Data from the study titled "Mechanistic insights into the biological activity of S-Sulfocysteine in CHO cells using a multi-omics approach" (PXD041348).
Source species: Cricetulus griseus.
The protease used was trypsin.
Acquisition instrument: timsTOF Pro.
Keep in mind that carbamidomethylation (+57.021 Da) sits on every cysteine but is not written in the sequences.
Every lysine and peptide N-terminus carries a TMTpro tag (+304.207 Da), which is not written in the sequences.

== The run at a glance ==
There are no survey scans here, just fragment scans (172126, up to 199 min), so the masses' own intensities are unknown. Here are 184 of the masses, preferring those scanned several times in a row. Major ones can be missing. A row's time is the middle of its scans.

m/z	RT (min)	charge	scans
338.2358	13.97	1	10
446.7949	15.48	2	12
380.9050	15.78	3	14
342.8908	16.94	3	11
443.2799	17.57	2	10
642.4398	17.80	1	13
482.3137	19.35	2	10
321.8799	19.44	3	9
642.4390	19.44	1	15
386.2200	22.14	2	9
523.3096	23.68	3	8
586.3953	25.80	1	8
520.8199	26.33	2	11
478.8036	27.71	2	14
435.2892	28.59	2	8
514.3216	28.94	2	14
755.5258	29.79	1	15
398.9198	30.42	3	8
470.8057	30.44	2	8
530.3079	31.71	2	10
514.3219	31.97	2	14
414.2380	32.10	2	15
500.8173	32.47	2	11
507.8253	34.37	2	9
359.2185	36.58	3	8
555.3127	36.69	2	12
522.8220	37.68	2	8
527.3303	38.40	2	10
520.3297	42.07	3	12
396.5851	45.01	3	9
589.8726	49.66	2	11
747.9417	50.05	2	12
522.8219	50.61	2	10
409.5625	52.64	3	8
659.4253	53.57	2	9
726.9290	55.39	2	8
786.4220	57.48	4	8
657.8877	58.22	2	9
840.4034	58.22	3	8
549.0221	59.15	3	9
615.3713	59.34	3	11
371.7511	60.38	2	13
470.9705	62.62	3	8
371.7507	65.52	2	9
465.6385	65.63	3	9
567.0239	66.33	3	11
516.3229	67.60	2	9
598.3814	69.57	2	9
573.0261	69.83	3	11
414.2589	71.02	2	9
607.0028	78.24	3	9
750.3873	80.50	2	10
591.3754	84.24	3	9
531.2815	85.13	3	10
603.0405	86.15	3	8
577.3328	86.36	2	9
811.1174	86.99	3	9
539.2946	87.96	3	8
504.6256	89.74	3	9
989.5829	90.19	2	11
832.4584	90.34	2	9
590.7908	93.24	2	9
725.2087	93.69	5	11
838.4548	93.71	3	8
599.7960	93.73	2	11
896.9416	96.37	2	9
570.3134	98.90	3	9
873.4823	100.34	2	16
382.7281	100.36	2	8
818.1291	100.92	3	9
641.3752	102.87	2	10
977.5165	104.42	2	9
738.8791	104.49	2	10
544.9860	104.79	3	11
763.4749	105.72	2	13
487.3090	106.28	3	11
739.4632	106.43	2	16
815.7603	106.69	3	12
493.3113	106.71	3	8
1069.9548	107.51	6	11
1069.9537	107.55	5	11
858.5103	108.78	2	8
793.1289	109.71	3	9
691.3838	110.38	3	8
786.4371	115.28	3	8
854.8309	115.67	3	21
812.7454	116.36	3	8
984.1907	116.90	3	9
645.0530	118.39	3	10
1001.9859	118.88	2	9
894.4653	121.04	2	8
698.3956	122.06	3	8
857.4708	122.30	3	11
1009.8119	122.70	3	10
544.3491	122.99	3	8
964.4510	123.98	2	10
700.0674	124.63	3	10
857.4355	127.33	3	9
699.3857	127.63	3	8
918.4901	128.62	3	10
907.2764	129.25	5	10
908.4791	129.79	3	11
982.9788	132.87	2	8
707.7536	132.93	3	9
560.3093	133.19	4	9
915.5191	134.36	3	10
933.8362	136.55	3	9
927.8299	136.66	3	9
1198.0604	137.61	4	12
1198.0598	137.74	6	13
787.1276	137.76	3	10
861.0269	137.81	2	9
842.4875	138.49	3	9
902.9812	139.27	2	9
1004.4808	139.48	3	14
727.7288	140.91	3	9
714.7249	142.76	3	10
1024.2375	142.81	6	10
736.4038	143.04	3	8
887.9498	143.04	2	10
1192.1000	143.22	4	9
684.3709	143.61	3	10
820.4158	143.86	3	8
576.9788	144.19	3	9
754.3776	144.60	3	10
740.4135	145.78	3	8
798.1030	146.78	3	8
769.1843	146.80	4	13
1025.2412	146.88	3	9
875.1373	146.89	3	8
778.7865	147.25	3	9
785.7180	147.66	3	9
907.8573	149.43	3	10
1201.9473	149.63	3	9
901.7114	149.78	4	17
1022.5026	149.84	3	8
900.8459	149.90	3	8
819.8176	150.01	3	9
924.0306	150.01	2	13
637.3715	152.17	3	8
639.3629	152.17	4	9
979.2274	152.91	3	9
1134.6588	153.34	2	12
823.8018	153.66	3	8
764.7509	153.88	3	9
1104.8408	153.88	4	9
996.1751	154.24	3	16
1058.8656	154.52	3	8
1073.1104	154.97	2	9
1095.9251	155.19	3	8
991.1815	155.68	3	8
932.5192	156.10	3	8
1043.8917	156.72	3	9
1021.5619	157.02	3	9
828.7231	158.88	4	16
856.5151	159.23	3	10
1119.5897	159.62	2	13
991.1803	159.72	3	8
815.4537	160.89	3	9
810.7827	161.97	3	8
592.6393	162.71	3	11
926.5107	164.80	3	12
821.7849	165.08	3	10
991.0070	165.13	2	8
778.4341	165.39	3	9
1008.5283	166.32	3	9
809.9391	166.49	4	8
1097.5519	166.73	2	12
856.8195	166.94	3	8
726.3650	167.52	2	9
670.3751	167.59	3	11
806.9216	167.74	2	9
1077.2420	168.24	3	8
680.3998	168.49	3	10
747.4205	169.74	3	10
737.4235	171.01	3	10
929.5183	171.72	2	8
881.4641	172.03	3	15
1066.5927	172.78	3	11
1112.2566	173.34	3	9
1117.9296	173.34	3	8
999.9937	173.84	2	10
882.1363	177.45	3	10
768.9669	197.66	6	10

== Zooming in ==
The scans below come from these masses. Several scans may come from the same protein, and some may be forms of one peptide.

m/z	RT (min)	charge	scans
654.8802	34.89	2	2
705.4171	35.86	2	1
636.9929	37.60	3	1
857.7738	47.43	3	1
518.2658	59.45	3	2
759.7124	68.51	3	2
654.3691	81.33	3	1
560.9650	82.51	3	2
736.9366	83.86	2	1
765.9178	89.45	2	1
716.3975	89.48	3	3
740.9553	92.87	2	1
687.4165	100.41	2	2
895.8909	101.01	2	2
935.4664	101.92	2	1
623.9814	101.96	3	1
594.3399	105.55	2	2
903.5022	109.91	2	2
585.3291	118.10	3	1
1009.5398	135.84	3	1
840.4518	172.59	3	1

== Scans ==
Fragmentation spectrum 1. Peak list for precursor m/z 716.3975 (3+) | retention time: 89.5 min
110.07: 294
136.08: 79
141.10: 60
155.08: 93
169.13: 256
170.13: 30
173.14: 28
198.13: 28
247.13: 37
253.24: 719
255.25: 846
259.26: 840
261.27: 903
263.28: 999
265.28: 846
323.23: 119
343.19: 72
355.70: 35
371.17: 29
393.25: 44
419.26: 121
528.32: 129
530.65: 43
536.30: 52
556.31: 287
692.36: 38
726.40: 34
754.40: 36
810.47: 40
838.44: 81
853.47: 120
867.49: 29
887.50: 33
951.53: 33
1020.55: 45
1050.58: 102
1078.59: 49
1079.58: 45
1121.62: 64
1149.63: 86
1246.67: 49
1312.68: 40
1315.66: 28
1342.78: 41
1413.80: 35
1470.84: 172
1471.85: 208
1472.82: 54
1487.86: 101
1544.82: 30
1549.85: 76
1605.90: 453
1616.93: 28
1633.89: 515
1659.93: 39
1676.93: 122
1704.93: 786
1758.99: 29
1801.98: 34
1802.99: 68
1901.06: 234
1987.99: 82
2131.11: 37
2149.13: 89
Putative peptide: none found

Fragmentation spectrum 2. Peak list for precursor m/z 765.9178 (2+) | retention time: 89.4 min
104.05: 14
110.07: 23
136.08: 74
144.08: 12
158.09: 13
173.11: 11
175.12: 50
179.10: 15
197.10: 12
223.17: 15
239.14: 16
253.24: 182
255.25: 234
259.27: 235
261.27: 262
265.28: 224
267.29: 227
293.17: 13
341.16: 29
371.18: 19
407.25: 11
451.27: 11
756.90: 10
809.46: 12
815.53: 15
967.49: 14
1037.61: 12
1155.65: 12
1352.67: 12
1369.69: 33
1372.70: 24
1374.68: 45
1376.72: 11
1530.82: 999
Putative peptide: MGQTSASILYR
Probability: 90%
Alternative assignments: none
Source protein: Elongator complex protein 5 (Elp5, G3GY98)
Explained peaks: imm. M at 104.05, imm. Y at 136.08, y1-NH3 at 158.09, y1 at 175.12, y3 at 451.27, precursor-H2O²⁺ at 756.90, y7 at 809.46, b7 at 967.49, precursor at 1530.82

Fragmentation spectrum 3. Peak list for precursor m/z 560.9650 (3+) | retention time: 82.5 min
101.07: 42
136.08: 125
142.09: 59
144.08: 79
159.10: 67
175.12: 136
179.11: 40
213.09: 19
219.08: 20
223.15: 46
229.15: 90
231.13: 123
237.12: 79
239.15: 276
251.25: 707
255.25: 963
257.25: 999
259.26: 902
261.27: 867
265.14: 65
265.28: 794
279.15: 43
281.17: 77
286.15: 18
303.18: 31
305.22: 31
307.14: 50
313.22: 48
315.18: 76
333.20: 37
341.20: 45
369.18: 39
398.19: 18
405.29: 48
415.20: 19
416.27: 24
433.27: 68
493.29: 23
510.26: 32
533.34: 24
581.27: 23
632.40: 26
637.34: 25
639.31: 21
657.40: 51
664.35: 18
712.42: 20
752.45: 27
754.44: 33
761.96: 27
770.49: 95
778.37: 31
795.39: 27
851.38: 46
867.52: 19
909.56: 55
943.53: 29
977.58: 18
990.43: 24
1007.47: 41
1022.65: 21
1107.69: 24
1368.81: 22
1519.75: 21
Putative peptide: QQLPDMEFGRR
Probability: 90%
Alternative assignments: none
Source protein: Peptidylprolyl isomerase domain and WD repeat-containing protein 1 (H671_2g5683, A0A061IJQ1)
Explained peaks: imm. Q at 101.07, y1 at 175.12, whole tag at 305.22, y6²⁺ at 398.19, b1 at 433.27, a2 at 533.34, y5 at 664.35, b4-NH3 at 754.44, y6-NH3 at 778.37, y6 at 795.39, y8-NH3 at 990.43, y8 at 1007.47
Further peaks fit a co-eluting peptide: KGDIIQLQR, 3+, precursor 560.35. Ions: y5 at 657.40, y6 at 770.49, b3 at 909.56, b4 at 1022.65

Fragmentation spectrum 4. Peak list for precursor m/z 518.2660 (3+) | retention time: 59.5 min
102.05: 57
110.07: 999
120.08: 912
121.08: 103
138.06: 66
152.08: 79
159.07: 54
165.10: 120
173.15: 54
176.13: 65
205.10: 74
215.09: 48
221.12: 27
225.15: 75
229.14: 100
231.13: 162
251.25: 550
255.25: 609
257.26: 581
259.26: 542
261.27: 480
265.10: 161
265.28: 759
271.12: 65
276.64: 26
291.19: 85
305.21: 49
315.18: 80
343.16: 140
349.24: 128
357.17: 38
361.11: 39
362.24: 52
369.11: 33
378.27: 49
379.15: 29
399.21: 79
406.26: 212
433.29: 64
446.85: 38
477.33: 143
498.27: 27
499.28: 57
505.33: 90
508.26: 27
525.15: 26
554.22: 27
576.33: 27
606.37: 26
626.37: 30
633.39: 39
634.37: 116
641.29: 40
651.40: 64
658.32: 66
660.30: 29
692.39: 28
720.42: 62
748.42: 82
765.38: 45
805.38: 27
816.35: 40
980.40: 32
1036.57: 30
Putative peptide: TVENFCVHSR
Probability: 99%
Alternative assignments: none
Source protein: Peptidylprolyl isomerase domain and WD repeat-containing protein 1 (H671_2g5683, A0A061IJQ1)
Explained peaks: imm. H at 110.07, imm. F at 120.08, whole tag at 305.21, internal VEN at 343.16, a1 at 378.27, y3 at 399.21, b1 at 406.26, a2 at 477.33, y4 at 498.27, b2 at 505.33, a3 at 606.37, b3 at 634.37, a4 at 720.42, b4 at 748.42, y6 at 805.38

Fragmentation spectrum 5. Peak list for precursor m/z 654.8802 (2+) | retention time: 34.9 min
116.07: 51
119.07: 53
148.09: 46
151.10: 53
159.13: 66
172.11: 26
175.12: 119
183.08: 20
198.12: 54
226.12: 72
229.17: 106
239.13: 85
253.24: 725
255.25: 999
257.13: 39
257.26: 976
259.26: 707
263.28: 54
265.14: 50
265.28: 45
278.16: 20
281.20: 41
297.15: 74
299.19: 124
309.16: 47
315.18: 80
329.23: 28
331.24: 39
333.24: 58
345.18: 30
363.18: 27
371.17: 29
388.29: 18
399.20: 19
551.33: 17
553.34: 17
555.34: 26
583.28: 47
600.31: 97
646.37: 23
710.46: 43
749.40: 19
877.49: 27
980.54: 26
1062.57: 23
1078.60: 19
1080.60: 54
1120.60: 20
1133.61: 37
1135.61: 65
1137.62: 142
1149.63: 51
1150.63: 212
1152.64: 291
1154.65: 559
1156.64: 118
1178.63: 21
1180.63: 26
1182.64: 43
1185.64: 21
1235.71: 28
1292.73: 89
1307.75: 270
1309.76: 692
Putative peptide: none found

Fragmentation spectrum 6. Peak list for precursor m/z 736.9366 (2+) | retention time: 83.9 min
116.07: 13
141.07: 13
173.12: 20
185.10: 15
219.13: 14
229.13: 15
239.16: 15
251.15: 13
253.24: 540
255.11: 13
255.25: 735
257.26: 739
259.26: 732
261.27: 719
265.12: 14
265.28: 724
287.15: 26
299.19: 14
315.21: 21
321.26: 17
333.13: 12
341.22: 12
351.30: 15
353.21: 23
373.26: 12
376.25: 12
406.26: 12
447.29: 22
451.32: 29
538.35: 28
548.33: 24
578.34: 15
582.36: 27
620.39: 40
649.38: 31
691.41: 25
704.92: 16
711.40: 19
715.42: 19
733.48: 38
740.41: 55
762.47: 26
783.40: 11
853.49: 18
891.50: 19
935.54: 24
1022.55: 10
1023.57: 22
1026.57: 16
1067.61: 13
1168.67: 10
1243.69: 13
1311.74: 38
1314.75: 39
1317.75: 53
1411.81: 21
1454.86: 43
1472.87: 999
Putative peptide: AATTIEMK
Probability: 90%
Alternative assignments: none
Source protein: Peptidylprolyl isomerase domain and WD repeat-containing protein 1 (H671_2g5683, A0A061IJQ1)
Explained peaks: b1 at 376.25, b2 at 447.29, y1 at 451.32, b3 at 548.33, y2 at 582.36, b4 at 649.38, y3 at 711.40, b5 at 762.47, b6 at 891.50, b7 at 1022.55, y6 at 1026.57, precursor at 1472.87

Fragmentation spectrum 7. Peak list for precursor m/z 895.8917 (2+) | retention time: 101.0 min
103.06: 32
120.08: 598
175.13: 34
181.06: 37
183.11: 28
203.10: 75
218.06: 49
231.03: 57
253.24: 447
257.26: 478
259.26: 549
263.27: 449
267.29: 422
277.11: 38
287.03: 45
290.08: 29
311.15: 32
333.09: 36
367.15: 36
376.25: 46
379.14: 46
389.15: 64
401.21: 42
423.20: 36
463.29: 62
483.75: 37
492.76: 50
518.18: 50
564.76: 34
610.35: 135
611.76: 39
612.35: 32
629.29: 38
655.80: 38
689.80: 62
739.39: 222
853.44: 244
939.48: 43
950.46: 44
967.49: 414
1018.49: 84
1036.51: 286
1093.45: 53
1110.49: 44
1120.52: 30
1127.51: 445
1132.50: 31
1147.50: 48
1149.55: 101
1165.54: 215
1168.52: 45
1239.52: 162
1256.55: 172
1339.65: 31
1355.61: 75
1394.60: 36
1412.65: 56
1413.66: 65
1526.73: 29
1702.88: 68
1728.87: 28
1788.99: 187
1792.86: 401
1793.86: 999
Putative peptide: none found

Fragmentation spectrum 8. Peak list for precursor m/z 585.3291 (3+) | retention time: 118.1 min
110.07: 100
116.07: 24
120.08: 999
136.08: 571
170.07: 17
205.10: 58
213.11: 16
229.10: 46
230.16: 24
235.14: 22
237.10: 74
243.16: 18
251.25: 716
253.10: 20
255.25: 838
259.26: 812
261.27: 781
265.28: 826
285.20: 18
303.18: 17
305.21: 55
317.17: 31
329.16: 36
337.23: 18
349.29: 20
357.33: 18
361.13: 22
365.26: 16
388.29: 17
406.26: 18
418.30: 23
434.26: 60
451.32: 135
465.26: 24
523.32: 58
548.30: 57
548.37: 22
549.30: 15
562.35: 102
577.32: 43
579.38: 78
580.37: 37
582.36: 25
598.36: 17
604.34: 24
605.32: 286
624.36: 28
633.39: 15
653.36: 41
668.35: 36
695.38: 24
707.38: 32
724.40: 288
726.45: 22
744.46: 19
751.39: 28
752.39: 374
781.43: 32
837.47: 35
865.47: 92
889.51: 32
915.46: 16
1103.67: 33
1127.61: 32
Putative peptide: ENGFIYFQK
Probability: 99%
Alternative assignments: none
Source protein: BRO1 domain-containing protein BROX (Brox, A0A8C2QPJ1)
Explained peaks: imm. F at 120.08, imm. Y at 136.08, whole tag at 305.21, a1 at 406.26, b1 at 434.26, y1 at 451.32, b2 at 548.30, y2-NH3 at 562.35, a3 at 577.32, y2 at 579.38, b3 at 605.32, a4 at 724.40, y3 at 726.45, b4 at 752.39, a5 at 837.47, b5 at 865.47, y4 at 889.51

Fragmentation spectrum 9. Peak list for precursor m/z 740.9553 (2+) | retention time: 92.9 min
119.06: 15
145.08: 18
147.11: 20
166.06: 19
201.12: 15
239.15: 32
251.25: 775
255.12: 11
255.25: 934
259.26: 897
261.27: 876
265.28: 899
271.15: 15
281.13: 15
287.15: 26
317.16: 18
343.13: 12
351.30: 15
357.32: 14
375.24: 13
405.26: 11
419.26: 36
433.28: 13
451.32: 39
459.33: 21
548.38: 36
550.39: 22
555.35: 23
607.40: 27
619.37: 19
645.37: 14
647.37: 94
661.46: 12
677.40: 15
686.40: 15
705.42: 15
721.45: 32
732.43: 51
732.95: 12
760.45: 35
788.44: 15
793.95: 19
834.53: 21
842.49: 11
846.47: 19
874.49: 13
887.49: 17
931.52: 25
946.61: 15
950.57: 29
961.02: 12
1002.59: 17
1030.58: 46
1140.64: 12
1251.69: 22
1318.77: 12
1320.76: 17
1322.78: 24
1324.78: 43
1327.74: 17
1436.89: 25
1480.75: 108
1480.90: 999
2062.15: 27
Putative peptide: NLDINGVK
Probability: 90%
Alternative assignments: none
Source protein: SAFB-like transcription modulator (Sltm, A0A8C2MUB2)
Explained peaks: b1 at 419.26, y1 at 451.32, y2 at 550.39, y3 at 607.40, a3 at 619.37, b3 at 647.37, y4 at 721.45, precursor-NH3²⁺ at 732.43, b4 at 760.45, y5 at 834.53, b5 at 874.49, b6 at 931.52, a7 at 1002.59, b7 at 1030.58, precursor at 1480.90

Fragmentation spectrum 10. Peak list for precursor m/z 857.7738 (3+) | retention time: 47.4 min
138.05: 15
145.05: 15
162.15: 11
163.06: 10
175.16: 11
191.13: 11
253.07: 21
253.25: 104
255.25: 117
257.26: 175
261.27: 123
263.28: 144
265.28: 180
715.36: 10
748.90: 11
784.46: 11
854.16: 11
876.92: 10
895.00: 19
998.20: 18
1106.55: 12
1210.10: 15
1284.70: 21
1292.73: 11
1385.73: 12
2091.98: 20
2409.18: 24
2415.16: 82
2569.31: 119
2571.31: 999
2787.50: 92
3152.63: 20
Putative peptide: DDKGCTGSAGGSSGSSTK
Probability: 60%
Alternative assignments: none
Source protein: SAFB-like transcription modulator (Sltm, A0A8C2MUB2), if the peptide is right
Explained peaks: b8²⁺ at 715.36, precursor at 2571.31

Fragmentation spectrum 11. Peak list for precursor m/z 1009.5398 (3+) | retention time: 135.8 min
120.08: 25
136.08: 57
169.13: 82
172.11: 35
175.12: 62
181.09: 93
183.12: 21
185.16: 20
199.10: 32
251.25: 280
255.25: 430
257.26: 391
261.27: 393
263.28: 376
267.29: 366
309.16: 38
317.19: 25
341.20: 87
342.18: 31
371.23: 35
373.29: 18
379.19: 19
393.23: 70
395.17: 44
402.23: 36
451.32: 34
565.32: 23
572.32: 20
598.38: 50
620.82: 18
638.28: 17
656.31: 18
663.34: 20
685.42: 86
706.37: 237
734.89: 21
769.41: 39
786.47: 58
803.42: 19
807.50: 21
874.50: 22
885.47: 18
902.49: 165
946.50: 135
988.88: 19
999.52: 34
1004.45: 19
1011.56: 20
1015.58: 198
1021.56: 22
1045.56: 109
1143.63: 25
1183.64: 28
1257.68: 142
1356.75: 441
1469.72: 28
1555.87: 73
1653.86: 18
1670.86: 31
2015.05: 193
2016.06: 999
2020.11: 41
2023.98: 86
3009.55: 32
Putative peptide: ASENPVLQNVQADPTIVCTSFK
Probability: 99%
Alternative assignments: none
Source protein: Peptidylprolyl isomerase domain and WD repeat-containing protein 1 (H671_2g5683, A0A061IJQ1)
Explained peaks: internal QNV at 342.18, y1 at 451.32, y2 at 598.38, y3 at 685.42, b4 at 706.37, y4 at 786.47, b5 at 803.42, a6 at 874.50, y13²⁺ at 885.47, b6 at 902.49, y5 at 946.50, b7 at 1015.58, y6 at 1045.56, b8 at 1143.63, b9 at 1257.68, b10 at 1356.75, b12 at 1555.87, b13-NH3 at 1653.86, b13 at 1670.86

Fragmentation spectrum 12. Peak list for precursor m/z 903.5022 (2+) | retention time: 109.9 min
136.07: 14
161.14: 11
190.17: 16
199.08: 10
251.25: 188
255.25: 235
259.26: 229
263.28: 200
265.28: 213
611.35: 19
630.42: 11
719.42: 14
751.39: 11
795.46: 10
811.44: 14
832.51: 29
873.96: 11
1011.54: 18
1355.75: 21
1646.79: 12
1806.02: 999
Putative peptide: LYTEAEALCK
Probability: 90%
Alternative assignments: none
Source protein: BRO1 domain-containing protein BROX (Brox, A0A8C2QPJ1)
Explained peaks: imm. Y at 136.07, y2 at 611.35, y4 at 795.46, b4 at 811.44, b6 at 1011.54

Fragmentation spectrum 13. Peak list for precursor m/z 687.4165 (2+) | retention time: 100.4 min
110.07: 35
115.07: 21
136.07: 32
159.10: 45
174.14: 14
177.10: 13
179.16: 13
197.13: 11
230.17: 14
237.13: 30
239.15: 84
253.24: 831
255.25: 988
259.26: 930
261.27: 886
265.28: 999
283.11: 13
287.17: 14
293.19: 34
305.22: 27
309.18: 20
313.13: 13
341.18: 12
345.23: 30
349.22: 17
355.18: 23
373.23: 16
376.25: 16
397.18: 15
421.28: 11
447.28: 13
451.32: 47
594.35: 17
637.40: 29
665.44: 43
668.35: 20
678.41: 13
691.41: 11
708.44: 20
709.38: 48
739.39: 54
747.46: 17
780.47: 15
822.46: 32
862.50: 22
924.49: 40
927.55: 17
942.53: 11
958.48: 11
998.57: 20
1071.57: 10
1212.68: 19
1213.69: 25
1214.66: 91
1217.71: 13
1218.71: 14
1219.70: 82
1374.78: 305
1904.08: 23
Putative peptide: AAFDLTK
Probability: 80%
Alternative assignments: none
Source protein: BRO1 domain-containing protein BROX (Brox, A0A8C2QPJ1), if the peptide is right
Explained peaks: b1 at 376.25, b2 at 447.28, y1 at 451.32, b3 at 594.35, y3 at 665.44, precursor-H2O²⁺ at 678.41, b4 at 709.38, y4 at 780.47, b5 at 822.46, y5 at 927.55, y6 at 998.57

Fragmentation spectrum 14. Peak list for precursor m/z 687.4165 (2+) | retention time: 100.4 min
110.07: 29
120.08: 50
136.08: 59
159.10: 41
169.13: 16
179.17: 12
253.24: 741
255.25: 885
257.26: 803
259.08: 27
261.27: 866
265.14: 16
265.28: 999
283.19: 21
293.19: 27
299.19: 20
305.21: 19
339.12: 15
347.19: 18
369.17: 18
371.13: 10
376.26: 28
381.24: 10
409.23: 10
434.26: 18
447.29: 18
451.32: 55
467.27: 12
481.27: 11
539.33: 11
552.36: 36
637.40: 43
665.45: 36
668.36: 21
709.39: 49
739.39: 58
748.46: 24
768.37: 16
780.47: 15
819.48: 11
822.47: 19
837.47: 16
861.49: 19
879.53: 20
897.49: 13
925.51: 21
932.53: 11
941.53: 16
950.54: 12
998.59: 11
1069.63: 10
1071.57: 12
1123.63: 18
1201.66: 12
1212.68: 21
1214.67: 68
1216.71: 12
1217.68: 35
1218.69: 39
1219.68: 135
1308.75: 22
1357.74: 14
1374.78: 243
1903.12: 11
Putative peptide: AAFDLTK
Probability: 75%
Alternative assignments: none
Source protein: BRO1 domain-containing protein BROX (Brox, A0A8C2QPJ1), if the peptide is right
Explained peaks: imm. F at 120.08, b1 at 376.26, b2 at 447.29, y1 at 451.32, y2 at 552.36, y3 at 665.45, b4 at 709.39, y4 at 780.47, b5 at 822.47, y6 at 998.59

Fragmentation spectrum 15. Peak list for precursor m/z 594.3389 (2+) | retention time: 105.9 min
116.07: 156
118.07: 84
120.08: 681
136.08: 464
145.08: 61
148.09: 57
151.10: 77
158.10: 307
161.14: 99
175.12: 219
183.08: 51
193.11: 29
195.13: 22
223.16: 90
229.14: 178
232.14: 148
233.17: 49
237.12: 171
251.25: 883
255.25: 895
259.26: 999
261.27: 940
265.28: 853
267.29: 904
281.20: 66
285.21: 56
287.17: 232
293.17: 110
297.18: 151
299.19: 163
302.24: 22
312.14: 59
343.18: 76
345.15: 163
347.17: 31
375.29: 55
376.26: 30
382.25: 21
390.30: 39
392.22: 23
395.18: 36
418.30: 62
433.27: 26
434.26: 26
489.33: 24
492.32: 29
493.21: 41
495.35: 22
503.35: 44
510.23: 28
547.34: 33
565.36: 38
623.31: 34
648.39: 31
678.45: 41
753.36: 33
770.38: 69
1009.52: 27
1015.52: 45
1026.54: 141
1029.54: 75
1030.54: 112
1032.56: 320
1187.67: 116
Putative peptide: IFIYDGR
Probability: 99%
Alternative assignments: none
Source protein: Peptidylprolyl isomerase domain and WD repeat-containing protein 1 (H671_2g5683, A0A061IJQ1)
Explained peaks: imm. F at 120.08, imm. Y at 136.08, y1 at 175.12, y2 at 232.14, y3 at 347.17, a1 at 390.30, b1 at 418.30, y4-NH3 at 493.21, y4 at 510.23, b2 at 565.36, y5 at 623.31, b3 at 678.45, y6-NH3 at 753.36, y6 at 770.38, precursor at 1187.67

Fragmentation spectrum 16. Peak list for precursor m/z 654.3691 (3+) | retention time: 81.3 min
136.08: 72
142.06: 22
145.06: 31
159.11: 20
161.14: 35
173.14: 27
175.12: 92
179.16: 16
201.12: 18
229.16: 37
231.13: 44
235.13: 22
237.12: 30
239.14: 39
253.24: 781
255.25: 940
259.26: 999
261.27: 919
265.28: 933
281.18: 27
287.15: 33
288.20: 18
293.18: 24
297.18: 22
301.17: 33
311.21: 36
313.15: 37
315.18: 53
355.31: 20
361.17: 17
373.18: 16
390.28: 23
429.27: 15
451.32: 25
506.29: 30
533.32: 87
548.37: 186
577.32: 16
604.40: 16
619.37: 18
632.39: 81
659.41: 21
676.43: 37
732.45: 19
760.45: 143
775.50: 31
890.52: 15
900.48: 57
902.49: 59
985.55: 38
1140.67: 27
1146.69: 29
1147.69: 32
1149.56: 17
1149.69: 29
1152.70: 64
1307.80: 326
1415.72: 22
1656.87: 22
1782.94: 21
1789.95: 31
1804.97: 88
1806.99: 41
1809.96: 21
Putative peptide: SNLSDKYQELR
Probability: 90%
Alternative assignments: none
Source protein: Vacuolar protein sorting 37C (Vps37c, G3IM56)
Explained peaks: imm. Y at 136.08, y1 at 175.12, y2 at 288.20, b2 at 506.29, b3 at 619.37, y6 at 1140.67, b9-NH3 at 1656.87

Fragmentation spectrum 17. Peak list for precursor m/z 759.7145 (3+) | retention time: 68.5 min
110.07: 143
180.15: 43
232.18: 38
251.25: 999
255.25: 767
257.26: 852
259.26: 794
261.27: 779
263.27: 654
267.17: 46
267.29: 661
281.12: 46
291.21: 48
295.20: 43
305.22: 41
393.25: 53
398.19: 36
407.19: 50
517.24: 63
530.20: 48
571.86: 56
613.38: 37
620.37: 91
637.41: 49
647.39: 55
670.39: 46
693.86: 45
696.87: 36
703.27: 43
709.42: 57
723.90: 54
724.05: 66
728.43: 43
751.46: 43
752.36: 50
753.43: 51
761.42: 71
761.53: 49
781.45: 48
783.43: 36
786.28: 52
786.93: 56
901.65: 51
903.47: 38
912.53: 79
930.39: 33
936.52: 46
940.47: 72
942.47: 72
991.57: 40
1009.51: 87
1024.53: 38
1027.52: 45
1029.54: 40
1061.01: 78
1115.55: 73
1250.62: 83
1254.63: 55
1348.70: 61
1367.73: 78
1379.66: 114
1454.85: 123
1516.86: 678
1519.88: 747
Putative peptide: FVSAACSHSQDTACK
Probability: 90%
Alternative assignments: none
Source protein: Lymphotoxin B receptor (Ltbr, G3GUL9)
Explained peaks: imm. H at 110.07, b3-H2O at 620.37, b4 at 709.42, y4 at 783.43, b6 at 940.47, b7-H2O at 1009.51, b7 at 1027.52, y8 at 1250.62, b10 at 1379.66

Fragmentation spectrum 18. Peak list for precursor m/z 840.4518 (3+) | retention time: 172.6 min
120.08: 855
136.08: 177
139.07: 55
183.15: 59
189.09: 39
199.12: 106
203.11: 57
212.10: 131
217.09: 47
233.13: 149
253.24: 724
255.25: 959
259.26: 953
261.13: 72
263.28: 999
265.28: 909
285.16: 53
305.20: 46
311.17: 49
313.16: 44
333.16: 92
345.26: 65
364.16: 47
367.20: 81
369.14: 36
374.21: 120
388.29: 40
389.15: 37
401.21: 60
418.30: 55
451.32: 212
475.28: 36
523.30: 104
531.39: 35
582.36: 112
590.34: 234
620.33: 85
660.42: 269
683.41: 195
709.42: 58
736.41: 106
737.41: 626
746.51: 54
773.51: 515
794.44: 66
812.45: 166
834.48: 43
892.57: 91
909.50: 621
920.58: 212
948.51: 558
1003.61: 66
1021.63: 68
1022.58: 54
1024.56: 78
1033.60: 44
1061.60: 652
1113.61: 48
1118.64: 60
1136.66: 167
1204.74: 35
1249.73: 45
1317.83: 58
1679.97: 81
Putative peptide: LLELFTDLSCNPETMK
Probability: 99%
Alternative assignments: none
Source protein: BRO1 domain-containing protein BROX (Brox, A0A8C2QPJ1)
Explained peaks: imm. F at 120.08, b1 at 418.30, y1 at 451.32, b2 at 531.39, y2 at 582.36, b3 at 660.42, y3 at 683.41, b4 at 773.51, y4-H2O at 794.44, y4 at 812.45, y5 at 909.50, b5 at 920.58, b6-H2O at 1003.61, b6 at 1021.63, b7-H2O at 1118.64, b7 at 1136.66, b8 at 1249.73

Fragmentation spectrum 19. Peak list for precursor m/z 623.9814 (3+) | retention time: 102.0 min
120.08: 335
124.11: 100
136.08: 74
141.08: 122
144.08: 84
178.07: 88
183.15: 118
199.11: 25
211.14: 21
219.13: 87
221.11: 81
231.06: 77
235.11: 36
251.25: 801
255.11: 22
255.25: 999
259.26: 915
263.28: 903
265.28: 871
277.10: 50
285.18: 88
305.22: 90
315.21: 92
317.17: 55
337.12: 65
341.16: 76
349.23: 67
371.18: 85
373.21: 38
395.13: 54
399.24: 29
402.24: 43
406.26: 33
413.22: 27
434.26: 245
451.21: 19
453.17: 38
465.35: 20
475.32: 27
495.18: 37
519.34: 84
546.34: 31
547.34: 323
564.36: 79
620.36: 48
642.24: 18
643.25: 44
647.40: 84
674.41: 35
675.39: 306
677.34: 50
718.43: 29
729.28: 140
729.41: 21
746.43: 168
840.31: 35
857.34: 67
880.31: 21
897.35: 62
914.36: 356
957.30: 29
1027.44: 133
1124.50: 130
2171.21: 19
Putative peptide: ELQAPLGQSFCCR
Probability: 99%
Alternative assignments: none
Source protein: Macrosialin (Cd68, A0A9J7GCJ5)
Explained peaks: imm. F at 120.08, a1 at 406.26, b1 at 434.26, y3 at 495.18, a2 at 519.34, b2 at 547.34, y4 at 642.24, a3 at 647.40, b3 at 675.39, a4 at 718.43, y5 at 729.28, b4-NH3 at 729.41, b4 at 746.43, y6-NH3 at 840.31, y6 at 857.34, y7 at 914.36, y8 at 1027.44, y9 at 1124.50

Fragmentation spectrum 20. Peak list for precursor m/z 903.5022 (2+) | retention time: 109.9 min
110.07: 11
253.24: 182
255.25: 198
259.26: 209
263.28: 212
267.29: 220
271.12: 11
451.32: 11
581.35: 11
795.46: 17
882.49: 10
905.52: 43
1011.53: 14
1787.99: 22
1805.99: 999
Putative peptide: LYTEAEALCK
Probability: 90%
Alternative assignments: none
Source protein: BRO1 domain-containing protein BROX (Brox, A0A8C2QPJ1)
Explained peaks: y1 at 451.32, b2 at 581.35, y4 at 795.46, b5 at 882.49, b6 at 1011.53, precursor at 1805.99

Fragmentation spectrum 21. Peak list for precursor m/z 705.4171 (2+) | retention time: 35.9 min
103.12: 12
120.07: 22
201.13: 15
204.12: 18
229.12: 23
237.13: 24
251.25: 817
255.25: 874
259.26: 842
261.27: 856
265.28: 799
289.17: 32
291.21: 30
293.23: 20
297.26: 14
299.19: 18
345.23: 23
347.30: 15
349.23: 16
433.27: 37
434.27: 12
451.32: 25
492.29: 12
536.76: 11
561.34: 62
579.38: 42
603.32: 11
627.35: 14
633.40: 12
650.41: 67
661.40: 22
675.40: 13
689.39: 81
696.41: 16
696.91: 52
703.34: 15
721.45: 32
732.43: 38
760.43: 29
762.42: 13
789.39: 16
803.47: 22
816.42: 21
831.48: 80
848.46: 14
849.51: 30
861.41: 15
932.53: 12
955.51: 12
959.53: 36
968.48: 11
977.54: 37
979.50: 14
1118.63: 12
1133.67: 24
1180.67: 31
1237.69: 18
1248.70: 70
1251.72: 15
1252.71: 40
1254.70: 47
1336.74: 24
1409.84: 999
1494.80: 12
Putative peptide: QQQAAQK
Probability: 90%
Alternative assignments: none
Source protein: SH2 domain-containing protein 3C isoform X2 (Sh2d3c, A0A9J7JMT0)
Explained peaks: b1 at 433.27, y1 at 451.32, b2 at 561.34, y2 at 579.38, y3 at 650.41, a3 at 661.40, b3 at 689.39, precursor-H2O²⁺ at 696.41, precursor-NH3²⁺ at 696.91, y4 at 721.45, a4 at 732.43, b4 at 760.43, a5 at 803.47, b5 at 831.48, y5 at 849.51, b6 at 959.53, precursor at 1409.84

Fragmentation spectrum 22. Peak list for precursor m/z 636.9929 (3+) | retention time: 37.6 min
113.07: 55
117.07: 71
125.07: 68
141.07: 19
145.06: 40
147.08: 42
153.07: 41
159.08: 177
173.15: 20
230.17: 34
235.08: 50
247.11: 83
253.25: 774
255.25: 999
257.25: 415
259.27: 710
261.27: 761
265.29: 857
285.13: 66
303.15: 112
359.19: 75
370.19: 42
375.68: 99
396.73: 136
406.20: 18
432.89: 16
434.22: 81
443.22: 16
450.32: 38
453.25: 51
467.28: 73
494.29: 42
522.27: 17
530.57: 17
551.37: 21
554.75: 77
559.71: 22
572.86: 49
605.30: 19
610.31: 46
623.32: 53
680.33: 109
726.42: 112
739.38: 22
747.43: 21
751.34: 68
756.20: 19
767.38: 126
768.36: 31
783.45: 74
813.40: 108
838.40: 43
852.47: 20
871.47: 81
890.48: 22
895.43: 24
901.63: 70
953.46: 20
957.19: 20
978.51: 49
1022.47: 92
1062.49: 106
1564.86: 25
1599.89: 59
Putative peptide: GCTGSAGGSSGSSTK
Probability: 90%
Alternative assignments: none
Source protein: SAFB-like transcription modulator (Sltm, A0A8C2MUB2)
Explained peaks: b2 at 522.27, b3-H2O at 605.30, b3 at 623.32, b4 at 680.33, y4 at 726.42, b5 at 767.38, y5 at 783.45, b6 at 838.40, y6-H2O at 852.47, b7 at 895.43

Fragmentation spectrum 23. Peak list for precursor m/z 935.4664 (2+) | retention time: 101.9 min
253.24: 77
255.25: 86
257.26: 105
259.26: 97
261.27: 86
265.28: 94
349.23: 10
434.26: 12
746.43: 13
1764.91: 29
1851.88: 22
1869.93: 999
Putative peptide: ELQAPLGQSFCCR
Probability: 60%
Alternative assignments: none
Source protein: Macrosialin (Cd68, A0A9J7GCJ5), if the peptide is right
Explained peaks: b1 at 434.26, b4 at 746.43, precursor at 1869.93

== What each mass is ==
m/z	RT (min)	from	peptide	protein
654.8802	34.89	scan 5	unassigned	-
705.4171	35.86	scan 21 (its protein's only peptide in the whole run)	QQQAAQK	Sh2d3c (rests on one peptide)
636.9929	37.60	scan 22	GCTGSAGGSSGSSTK	Sltm
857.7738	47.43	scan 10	DDKGCTGSAGGSSGSSTK (uncertain)	Sltm, if the peptide is right
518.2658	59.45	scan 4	TVENFCVHSR	Peptidylprolyl isomerase domain and WD repeat-containing protein 1 (A0A061IJQ1)
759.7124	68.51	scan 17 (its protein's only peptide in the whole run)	FVSAACSHSQDTACK	Ltbr (rests on one peptide)
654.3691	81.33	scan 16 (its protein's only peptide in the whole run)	SNLSDKYQELR	Vps37c (rests on one peptide)
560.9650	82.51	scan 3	QQLPDMEFGRR	Peptidylprolyl isomerase domain and WD repeat-containing protein 1 (A0A061IJQ1)
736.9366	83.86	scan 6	AATTIEMK	Peptidylprolyl isomerase domain and WD repeat-containing protein 1 (A0A061IJQ1)
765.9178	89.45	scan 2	MGQTSASILYR	Elp5
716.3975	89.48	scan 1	unassigned	-
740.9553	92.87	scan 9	NLDINGVK	Sltm
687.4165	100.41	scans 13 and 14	AAFDLTK (uncertain)	Brox, if the peptide is right
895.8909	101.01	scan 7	unassigned	-
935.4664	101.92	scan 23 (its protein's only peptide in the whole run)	ELQAPLGQSFCCR (uncertain)	Cd68, if the peptide is right (rests on one peptide)
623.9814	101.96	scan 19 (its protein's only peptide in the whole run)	ELQAPLGQSFCCR	Cd68 (rests on one peptide)
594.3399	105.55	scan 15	IFIYDGR	Peptidylprolyl isomerase domain and WD repeat-containing protein 1 (A0A061IJQ1)
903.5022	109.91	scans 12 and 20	LYTEAEALCK	Brox
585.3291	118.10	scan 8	ENGFIYFQK	Brox
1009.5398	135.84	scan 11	ASENPVLQNVQADPTIVCTSFK	Peptidylprolyl isomerase domain and WD repeat-containing protein 1 (A0A061IJQ1)
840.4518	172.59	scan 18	LLELFTDLSCNPETMK	Brox

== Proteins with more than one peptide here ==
- Scans 3, 4, 6, 11 and 15: 5 peptides of Peptidylprolyl isomerase domain and WD repeat-containing protein 1 (H671_2g5683, A0A061IJQ1). These scans cover residues 203-209, 333-343, 415-444 and 534-543 of its 665 residues.
- Scans 8, 12, 18 and 20: 3 peptides of BRO1 domain-containing protein BROX (Brox, A0A8C2QPJ1). These scans cover residues 43-58, 280-289 and 326-334 of its 411 residues. Scans 13 and 14 may belong here too.
- Scans 9 and 22: 2 peptides of SAFB-like transcription modulator (Sltm, A0A8C2MUB2). These scans cover residues 38-45 and 370-384 of its 1033 residues. Scan 10 may belong here too.